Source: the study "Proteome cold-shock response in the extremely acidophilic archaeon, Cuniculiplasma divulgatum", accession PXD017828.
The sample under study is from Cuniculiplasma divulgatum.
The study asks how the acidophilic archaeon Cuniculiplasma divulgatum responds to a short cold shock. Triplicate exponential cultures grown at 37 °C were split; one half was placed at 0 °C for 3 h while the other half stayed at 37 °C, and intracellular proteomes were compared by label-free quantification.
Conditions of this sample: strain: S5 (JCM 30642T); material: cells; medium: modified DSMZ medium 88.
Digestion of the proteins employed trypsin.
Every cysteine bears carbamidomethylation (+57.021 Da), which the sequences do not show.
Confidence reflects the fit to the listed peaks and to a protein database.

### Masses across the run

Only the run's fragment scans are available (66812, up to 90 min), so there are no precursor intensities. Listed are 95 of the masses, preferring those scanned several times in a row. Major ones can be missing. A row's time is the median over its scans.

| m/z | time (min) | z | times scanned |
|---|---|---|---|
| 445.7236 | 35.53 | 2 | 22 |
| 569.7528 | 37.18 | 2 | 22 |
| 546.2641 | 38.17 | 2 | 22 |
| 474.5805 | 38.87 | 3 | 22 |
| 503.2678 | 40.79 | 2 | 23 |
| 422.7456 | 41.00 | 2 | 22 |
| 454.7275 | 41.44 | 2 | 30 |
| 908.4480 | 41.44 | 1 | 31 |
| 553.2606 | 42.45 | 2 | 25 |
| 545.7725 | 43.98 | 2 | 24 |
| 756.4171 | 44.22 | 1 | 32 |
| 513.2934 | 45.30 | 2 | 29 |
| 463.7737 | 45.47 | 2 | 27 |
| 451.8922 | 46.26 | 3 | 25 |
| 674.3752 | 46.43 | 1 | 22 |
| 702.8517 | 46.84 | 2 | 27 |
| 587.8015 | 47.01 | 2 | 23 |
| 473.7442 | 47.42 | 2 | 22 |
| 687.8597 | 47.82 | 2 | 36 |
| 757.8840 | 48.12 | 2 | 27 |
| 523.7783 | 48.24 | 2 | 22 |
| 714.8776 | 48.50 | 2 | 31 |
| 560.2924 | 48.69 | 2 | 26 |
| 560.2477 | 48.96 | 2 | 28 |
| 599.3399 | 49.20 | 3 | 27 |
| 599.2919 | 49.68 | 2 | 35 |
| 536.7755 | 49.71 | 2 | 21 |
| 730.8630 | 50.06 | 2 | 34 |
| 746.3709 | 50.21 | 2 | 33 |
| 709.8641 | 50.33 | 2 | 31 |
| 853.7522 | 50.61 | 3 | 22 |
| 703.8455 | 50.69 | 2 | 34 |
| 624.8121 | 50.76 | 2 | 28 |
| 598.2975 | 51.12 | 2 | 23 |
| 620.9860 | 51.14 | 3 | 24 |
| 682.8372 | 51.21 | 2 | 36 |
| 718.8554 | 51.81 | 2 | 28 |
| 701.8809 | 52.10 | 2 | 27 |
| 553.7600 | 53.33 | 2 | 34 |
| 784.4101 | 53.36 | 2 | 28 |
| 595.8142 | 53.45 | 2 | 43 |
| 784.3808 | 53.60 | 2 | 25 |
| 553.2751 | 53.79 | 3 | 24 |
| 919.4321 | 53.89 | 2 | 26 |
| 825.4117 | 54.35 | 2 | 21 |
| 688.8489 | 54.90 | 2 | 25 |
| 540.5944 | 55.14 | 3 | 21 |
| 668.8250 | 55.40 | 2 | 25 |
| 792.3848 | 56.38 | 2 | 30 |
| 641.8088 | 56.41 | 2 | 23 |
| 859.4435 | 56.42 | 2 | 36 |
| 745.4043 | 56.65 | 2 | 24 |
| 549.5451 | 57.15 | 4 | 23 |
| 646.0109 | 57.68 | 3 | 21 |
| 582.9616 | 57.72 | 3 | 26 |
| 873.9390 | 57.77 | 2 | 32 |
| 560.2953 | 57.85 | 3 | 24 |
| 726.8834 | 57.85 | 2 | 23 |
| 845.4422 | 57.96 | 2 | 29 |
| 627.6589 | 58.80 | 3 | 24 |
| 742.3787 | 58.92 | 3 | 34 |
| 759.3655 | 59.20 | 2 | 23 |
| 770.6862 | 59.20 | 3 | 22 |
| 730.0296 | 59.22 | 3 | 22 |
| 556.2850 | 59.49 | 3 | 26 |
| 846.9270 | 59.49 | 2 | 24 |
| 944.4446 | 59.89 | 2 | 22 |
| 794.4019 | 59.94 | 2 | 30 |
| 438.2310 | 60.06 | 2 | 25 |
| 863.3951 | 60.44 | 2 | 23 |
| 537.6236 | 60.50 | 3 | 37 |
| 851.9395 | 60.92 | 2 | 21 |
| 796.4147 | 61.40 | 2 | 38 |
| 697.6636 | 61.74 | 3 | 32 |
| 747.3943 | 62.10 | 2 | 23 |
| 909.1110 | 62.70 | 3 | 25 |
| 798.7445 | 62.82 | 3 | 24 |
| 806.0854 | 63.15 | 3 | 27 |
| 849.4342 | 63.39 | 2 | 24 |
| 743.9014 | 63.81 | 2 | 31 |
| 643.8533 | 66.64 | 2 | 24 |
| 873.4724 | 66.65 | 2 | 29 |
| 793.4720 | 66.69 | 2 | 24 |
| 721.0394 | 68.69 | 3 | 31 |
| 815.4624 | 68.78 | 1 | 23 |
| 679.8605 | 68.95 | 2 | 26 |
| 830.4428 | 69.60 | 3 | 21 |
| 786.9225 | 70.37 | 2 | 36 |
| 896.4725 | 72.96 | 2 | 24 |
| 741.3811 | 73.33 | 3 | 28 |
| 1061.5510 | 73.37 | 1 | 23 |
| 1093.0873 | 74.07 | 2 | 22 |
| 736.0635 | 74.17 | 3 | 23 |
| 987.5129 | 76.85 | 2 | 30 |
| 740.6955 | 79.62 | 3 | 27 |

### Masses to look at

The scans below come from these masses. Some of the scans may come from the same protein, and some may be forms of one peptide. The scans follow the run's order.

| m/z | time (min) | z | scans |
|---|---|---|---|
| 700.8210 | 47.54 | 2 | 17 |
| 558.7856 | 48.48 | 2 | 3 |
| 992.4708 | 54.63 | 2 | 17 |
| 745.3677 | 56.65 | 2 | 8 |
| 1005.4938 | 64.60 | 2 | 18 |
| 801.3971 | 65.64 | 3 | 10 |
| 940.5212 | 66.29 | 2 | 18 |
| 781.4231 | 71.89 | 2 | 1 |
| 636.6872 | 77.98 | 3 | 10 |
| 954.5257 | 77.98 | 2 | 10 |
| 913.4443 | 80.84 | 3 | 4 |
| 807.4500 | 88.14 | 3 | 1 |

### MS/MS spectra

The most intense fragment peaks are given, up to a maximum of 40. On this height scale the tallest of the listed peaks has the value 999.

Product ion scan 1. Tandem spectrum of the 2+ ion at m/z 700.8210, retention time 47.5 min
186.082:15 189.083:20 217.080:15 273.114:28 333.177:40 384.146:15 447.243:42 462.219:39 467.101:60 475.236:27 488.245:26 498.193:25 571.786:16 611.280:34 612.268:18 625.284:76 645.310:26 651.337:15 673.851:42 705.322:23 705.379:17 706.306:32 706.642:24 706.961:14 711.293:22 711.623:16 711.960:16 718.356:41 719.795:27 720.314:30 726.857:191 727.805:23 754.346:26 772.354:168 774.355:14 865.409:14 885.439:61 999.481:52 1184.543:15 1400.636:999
Likeliest peptide: ESGQNLFYEGEK
How sure: high
Source protein: glycine--tRNA ligase (CSP5_0329, A0A1N5SRC8)
Ion assignments: 333.18 -> y3+ +GEK, 462.22 -> y4+ +E, 625.28 -> y5+ +Y, 772.35 -> y6+ +F, 885.44 -> y7+ +L, 999.48 -> y8+ +N, 1184.54 -> y10+ +GQ, 217.08 -> b2+ +ES, 754.35 -> y6-H2O+, 384.15 -> b4-H2O+, 498.19 -> b5-H2O+, 611.28 -> b6-H2O+, 612.27 -> b6-NH3+, 189.08 -> a2+, 1400.64 -> precursor+

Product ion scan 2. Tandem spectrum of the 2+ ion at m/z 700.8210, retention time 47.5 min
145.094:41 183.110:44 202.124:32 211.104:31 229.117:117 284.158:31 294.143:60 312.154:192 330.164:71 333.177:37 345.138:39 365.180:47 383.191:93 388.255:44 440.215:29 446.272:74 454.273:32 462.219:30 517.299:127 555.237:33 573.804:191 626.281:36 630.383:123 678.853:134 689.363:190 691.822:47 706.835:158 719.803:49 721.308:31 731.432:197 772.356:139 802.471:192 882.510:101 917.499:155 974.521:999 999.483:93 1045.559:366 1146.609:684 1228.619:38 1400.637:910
The same precursor as scan 1 and at about the same time. Shared peaks include scan 1's y3+, y4+, y6+ and y8+.
Likeliest peptide: ESGQNLFYEGEK
How sure: fairly high
Source protein: glycine--tRNA ligase (CSP5_0329, A0A1N5SRC8)
Ion assignments: 333.18 -> y3+ +GEK, 462.22 -> y4+ +E, 772.36 -> y6+ +FY, 999.48 -> y8+ +NL, 691.82 -> precursor-H2O++, 1400.64 -> precursor+

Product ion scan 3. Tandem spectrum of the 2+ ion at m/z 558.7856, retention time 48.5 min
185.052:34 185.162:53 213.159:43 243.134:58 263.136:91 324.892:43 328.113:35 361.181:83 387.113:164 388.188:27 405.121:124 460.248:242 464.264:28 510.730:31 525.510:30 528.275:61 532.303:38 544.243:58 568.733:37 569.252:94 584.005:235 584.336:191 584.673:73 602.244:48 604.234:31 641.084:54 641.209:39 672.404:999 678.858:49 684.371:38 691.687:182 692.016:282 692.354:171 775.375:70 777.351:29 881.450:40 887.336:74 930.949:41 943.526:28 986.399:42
Likeliest peptide: VLEPSIGMDR
How sure: low
Source protein: glycine--tRNA ligase (CSP5_0329, A0A1N5SRC8), if the peptide is right
Ion assignments: 775.38 -> y7+, 388.19 -> y7++, 213.16 -> b2+ +VL, 185.16 -> a2+

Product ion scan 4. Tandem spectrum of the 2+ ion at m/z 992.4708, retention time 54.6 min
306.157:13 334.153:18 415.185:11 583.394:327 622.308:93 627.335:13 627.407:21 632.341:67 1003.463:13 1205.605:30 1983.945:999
Likeliest peptide: GEVTFNMGTDSAPTATISGK
How sure: low
Source protein: Sterol carrier protein (CPM_0173, A0A1N5SFE9), if the peptide is right
Ion assignments: 1205.61 -> y13+, 1983.95 -> precursor+

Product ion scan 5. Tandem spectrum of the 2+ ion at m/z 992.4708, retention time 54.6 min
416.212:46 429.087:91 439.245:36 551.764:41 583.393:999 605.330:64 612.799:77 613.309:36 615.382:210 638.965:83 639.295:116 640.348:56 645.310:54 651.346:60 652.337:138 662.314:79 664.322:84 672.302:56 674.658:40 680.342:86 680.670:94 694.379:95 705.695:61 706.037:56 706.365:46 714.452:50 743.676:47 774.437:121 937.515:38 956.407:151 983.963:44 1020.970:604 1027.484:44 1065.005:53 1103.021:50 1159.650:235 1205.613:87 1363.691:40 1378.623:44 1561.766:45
Likeliest peptide: GEVTFNMGTDSAPTATISGK
How sure: low
Source protein: Sterol carrier protein (CPM_0173, A0A1N5SFE9), if the peptide is right
Ion assignments: 774.44 -> y8+, 1205.61 -> y13+, 983.96 -> precursor-NH3++

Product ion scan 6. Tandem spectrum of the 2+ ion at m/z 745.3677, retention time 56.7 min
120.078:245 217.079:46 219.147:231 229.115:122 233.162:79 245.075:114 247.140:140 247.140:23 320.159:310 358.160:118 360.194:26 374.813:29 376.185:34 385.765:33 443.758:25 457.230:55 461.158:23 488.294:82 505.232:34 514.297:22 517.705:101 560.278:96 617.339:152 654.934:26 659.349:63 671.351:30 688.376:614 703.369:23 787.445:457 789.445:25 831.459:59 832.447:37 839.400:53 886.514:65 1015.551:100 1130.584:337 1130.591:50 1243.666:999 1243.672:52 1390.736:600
Likeliest peptide: no peptide assigned
Seems to contain ions of: VFLDEVVAEANRK/2 at m/z 745.40, with 488.29 -> y4+, 617.34 -> y5+, 688.38 -> y6+, 703.37 -> b6+, 787.45 -> y7+, 886.51 -> y8+, 1015.55 -> y9+, 1130.58 -> y10+, 1243.67 -> y11+, 1390.74 -> y12+

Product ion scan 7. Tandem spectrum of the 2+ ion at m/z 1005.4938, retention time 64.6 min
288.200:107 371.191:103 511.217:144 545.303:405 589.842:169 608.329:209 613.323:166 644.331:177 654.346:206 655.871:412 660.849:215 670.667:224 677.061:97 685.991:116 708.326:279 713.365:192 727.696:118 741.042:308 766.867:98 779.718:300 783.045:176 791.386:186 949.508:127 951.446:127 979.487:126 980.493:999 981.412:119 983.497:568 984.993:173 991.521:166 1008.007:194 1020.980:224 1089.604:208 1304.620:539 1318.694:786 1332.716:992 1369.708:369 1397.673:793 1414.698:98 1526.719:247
Likeliest peptide: IQEIEPYSVFDESGAIGR
How sure: low
Source protein: glycine--tRNA ligase (CSP5_0329, A0A1N5SRC8), if the peptide is right
Ion assignments: 951.45 -> y9+, 1397.67 -> y13+, 1526.72 -> y14+ +E, 371.19 -> b3+ +IQE, 613.32 -> b5+ +IE, 1304.62 -> b11-NH3+

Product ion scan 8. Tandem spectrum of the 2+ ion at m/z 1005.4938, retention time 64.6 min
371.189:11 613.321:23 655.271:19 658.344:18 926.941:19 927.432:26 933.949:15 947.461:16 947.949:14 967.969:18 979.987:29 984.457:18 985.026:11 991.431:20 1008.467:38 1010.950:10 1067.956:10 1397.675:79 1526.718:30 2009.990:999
Likeliest peptide: IQEIEPYSVFDESGAIGR
How sure: low
Source protein: glycine--tRNA ligase (CSP5_0329, A0A1N5SRC8), if the peptide is right
Ion assignments: 1397.68 -> y13+, 1526.72 -> y14+ +E, 371.19 -> b3+ +IQE, 613.32 -> b5+ +IE, 2009.99 -> precursor+

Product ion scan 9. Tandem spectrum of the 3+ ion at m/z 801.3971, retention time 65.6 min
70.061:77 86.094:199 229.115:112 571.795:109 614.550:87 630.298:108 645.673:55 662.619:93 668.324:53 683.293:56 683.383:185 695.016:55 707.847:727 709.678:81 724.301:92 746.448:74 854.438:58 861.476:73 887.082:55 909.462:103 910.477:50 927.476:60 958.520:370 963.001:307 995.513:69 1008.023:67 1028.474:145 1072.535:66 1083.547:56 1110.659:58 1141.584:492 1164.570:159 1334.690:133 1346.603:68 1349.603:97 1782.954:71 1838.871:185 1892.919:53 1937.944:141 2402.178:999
Likeliest peptide: SGNETMYLRPETAQGIFVNFK
How sure: low
Source protein: glycine--tRNA ligase (CSP5_0329, A0A1N5SRC8), if the peptide is right
Ion assignments: 1782.95 -> y15+, 1008.02 -> y17++ +TM, 1072.54 -> y18++ +E, 2402.18 -> precursor+, 86.09 -> Imm-L/I

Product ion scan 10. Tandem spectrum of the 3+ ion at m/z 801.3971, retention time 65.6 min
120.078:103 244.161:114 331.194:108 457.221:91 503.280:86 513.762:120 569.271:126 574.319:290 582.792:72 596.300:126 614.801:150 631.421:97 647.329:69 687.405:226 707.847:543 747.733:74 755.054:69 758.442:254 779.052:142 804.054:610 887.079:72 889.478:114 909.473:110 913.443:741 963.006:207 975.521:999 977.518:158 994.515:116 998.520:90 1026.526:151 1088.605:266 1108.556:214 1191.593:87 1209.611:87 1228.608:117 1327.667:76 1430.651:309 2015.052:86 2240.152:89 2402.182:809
Likeliest peptide: SGNETMYLRPETAQGIFVNFK
How sure: low
Source protein: glycine--tRNA ligase (CSP5_0329, A0A1N5SRC8), if the peptide is right
Ion assignments: 2015.05 -> y17+, 2240.15 -> y19-H2O+, 2402.18 -> precursor+

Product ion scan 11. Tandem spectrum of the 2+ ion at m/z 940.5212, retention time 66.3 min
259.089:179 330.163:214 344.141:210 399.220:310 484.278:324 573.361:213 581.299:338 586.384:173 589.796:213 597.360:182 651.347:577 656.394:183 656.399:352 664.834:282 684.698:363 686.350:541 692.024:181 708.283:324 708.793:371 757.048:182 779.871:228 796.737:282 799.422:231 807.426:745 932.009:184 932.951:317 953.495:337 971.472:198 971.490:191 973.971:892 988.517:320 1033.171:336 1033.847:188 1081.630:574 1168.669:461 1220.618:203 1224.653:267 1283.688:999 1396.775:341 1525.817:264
Likeliest peptide: IGAIEIDSPNLTPEAVLK
How sure: fairly high
Source protein: glycine--tRNA ligase (CSP5_0329, A0A1N5SRC8)
Ion assignments: 656.40 -> y6+, 1081.63 -> y10+, 1168.67 -> y11+ +S, 1283.69 -> y12+ +D, 1396.78 -> y13+ +I, 1525.82 -> y14+ +E, 484.28 -> b5+, 597.36 -> b6+ +I, 799.42 -> b8+ +DS, 1224.65 -> b12+, 932.01 -> precursor-NH3++

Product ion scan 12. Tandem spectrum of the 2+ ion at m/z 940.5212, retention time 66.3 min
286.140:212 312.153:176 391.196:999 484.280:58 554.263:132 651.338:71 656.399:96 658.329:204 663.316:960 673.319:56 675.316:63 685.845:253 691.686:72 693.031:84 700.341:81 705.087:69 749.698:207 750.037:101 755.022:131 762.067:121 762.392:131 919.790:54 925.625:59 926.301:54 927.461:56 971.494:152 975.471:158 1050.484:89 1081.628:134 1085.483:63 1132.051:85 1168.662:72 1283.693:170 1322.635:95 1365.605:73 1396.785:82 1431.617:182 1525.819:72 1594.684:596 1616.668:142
The same precursor as scan 11 and at about the same time. The peaks in common include that scan's b5+, y6+, y10+, y11+, y12+, y13+ and y14+.
Likeliest peptide: IGAIEIDSPNLTPEAVLK
How sure: fairly high
Source protein: glycine--tRNA ligase (CSP5_0329, A0A1N5SRC8)
Ion assignments: 656.40 -> y6+, 1081.63 -> y10+, 1168.66 -> y11+ +S, 1283.69 -> y12+ +D, 1396.79 -> y13+ +I, 1525.82 -> y14+ +E, 484.28 -> b5+

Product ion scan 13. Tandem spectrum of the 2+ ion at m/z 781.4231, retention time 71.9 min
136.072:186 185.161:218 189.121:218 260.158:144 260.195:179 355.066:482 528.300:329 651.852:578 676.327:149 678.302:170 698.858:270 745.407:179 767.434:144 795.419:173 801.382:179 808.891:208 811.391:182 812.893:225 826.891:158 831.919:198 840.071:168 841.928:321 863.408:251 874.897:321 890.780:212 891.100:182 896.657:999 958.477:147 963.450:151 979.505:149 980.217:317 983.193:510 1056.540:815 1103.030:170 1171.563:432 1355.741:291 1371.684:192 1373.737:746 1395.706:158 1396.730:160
Likeliest peptide: IVSLDPAASATLYAIG
How sure: medium
Source protein: FeCT family ABC transporter substrate-binding component (CPM_1120, A0A1R4A7I3), if the peptide is right
Ion assignments: 189.12 -> y2+ +IG, 260.16 -> y3+ +A, 795.42 -> y8+, 528.30 -> b5+, 767.43 -> b8+ +PAA, 1373.74 -> b14+, 1355.74 -> b14-H2O+, 185.16 -> a2+, 136.07 -> Imm-Y

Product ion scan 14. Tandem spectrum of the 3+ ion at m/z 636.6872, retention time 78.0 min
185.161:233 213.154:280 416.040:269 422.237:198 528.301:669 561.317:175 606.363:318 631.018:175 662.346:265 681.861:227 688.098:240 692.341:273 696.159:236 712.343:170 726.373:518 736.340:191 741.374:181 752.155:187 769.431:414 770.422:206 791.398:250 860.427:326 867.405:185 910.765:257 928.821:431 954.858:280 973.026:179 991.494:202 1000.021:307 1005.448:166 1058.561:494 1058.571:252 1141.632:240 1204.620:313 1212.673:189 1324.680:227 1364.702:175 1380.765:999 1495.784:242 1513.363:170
Likeliest peptide: IVSLDPAASATLYAIGAFK
How sure: fairly high
Source protein: FeCT family ABC transporter substrate-binding component (CPM_1120, A0A1R4A7I3)
Ion assignments: 422.24 -> y4+, 606.36 -> y6+ +AI, 769.43 -> y7+ +Y, 1141.63 -> y11+, 1212.67 -> y12+ +A, 1380.77 -> y14+ +PA, 1495.78 -> y15+ +D, 528.30 -> b5+, 631.02 -> precursor-NH3+++

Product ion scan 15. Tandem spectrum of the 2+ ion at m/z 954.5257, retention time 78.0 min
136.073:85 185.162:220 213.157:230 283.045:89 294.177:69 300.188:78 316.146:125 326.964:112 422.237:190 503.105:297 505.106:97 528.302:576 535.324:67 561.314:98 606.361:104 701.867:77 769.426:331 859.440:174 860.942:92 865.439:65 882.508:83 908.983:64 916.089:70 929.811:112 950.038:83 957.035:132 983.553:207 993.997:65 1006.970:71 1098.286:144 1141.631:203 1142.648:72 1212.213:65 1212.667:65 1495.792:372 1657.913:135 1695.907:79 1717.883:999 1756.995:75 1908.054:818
The same neutral mass as scan 14, in a different charge state and at about the same time. Recurring here: that scan's b5+, y4+, y6+, y7+, y11+, y12+ and y15+.
Likeliest peptide: IVSLDPAASATLYAIGAFK
How sure: high
Source protein: FeCT family ABC transporter substrate-binding component (CPM_1120, A0A1R4A7I3)
Ion assignments: 294.18 -> y2+ +FK, 422.24 -> y4+ +GA, 535.32 -> y5+ +I, 606.36 -> y6+ +A, 769.43 -> y7+ +Y, 882.51 -> y8+ +L, 983.55 -> y9+ +T, 1141.63 -> y11+ +SA, 1212.67 -> y12+ +A, 1495.79 -> y15+ +DPA, 1695.91 -> y17+ +SL, 213.16 -> b2+ +IV, 300.19 -> b3+ +S, 528.30 -> b5+ +LD, 185.16 -> a2+, 1908.05 -> precursor+, 136.07 -> Imm-Y

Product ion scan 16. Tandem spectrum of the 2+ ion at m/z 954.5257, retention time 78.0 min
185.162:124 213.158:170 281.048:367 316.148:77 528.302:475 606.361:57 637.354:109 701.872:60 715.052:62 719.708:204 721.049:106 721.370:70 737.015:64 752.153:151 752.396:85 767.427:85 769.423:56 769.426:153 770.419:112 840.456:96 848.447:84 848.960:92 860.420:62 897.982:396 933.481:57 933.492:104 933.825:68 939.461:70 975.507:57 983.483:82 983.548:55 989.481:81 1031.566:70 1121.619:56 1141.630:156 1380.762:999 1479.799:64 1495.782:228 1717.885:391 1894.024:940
The same precursor as scan 15 and at about the same time. Shared peaks include scan 15's b2+, b5+, y6+, y7+, y9+, y11+ and y15+.
Likeliest peptide: IVSLDPAASATLYAIGAFK
How sure: fairly high
Source protein: FeCT family ABC transporter substrate-binding component (CPM_1120, A0A1R4A7I3)
Ion assignments: 606.36 -> y6+, 769.42 -> y7+ +Y, 983.55 -> y9+ +TL, 1141.63 -> y11+ +SA, 1380.76 -> y14+ +PAA, 1495.78 -> y15+ +D, 848.45 -> y17++ +SL, 897.98 -> y18++ +V, 213.16 -> b2+ +IV, 528.30 -> b5+ +SLD, 767.43 -> b8+ +PAA, 752.40 -> y7-NH3+, 1121.62 -> b12-H2O+, 185.16 -> a2+, 316.15 -> internal SLD

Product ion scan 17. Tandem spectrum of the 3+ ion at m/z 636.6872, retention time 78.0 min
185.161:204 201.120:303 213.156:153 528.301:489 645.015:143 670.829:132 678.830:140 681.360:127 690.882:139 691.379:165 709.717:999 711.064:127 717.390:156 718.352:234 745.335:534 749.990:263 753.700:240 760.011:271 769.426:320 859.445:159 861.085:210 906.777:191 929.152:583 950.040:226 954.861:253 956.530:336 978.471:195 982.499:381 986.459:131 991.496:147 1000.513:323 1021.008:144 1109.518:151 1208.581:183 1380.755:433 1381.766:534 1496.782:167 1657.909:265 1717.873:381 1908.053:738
The same precursor as scan 14 and at about the same time. Recurring here: scan 14's b5+, y7+ and y14+.
Likeliest peptide: IVSLDPAASATLYAIGAFK
How sure: low
Source protein: FeCT family ABC transporter substrate-binding component (CPM_1120, A0A1R4A7I3), if the peptide is right
Ion assignments: 769.43 -> y7+, 1380.76 -> y14+, 690.88 -> y14++, 528.30 -> b5+, 1908.05 -> precursor+, 691.38 -> y14++ M+1, 1381.77 -> y14+ M+1

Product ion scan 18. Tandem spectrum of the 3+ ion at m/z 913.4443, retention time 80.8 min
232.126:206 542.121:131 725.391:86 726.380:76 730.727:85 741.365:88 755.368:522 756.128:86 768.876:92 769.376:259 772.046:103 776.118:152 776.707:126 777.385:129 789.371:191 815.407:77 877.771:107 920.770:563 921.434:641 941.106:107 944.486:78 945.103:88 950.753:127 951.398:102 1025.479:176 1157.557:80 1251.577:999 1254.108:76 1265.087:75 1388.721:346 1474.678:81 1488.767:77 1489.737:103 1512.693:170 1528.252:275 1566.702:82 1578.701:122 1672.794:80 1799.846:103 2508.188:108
Likeliest peptide: FPFELNYNPEPPKVQSIYEDVNV
How sure: low
Ion assignments: 232.13 -> y2+ +NV, 1025.48 -> b8+, 1251.58 -> b10+ +PE, 944.49 -> b16++, 1254.11 -> b21++, 921.43 -> y8-NH3+

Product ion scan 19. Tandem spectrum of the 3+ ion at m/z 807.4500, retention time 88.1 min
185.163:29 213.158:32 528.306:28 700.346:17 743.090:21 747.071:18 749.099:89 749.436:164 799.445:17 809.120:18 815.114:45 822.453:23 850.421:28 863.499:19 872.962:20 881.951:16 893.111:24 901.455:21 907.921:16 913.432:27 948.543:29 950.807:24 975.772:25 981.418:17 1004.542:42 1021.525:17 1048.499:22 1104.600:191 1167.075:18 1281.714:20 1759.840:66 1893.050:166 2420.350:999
Compared with scan 14, this peptide measures about 512.29 Da heavier. Shared peaks include scan 14's b5+. Moved by the same mass: scan 14's y7+ to 1281.71 (y12+ here), y14+ to 1893.05 (y19+ here).
Likeliest peptide: IVSLDPAASATLYAIGAFKDVLGK
How sure: low
Source protein: FeCT family ABC transporter substrate-binding component (CPM_1120, A0A1R4A7I3), if the peptide is right
Ion assignments: 1281.71 -> y12+, 1893.05 -> y19+, 1004.54 -> y20++ +D, 1104.60 -> y22++ +SL, 213.16 -> b2+ +IV, 528.31 -> b5+ +SLD, 185.16 -> a2+, 2420.35 -> precursor+

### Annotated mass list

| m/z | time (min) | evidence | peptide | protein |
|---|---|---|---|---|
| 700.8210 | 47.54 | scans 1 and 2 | ESGQNLFYEGEK | glycine--tRNA ligase (A0A1N5SRC8) |
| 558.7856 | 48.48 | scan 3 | VLEPSIGMDR (uncertain) | glycine--tRNA ligase (A0A1N5SRC8), if the peptide is right |
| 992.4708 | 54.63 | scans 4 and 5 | GEVTFNMGTDSAPTATISGK (uncertain) | Sterol carrier protein (A0A1N5SFE9), if the peptide is right |
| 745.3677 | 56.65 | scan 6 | unknown | - |
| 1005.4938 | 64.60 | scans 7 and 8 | IQEIEPYSVFDESGAIGR (uncertain) | glycine--tRNA ligase (A0A1N5SRC8), if the peptide is right |
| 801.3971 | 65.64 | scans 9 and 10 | SGNETMYLRPETAQGIFVNFK (uncertain) | glycine--tRNA ligase (A0A1N5SRC8), if the peptide is right |
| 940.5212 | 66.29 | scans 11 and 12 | IGAIEIDSPNLTPEAVLK | glycine--tRNA ligase (A0A1N5SRC8) |
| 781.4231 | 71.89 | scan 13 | IVSLDPAASATLYAIG (uncertain) | FeCT family ABC transporter substrate-binding component (A0A1R4A7I3), if the peptide is right |
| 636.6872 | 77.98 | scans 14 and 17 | IVSLDPAASATLYAIGAFK | FeCT family ABC transporter substrate-binding component (A0A1R4A7I3) |
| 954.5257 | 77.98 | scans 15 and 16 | IVSLDPAASATLYAIGAFK | FeCT family ABC transporter substrate-binding component (A0A1R4A7I3) |
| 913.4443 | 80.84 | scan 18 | FPFELNYNPEPPKVQSIYEDVNV (uncertain) | - |
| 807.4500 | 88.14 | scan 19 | IVSLDPAASATLYAIGAFKDVLGK (uncertain) | FeCT family ABC transporter substrate-binding component (A0A1R4A7I3), if the peptide is right |

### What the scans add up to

- Scans 1, 2, 11 and 12: 2 peptides of glycine--tRNA ligase (CSP5_0329, A0A1N5SRC8). These scans cover residues 58-75 and 329-340 of its 489 residues. Scans 3, 7, 8, 9 and 10 may belong here too.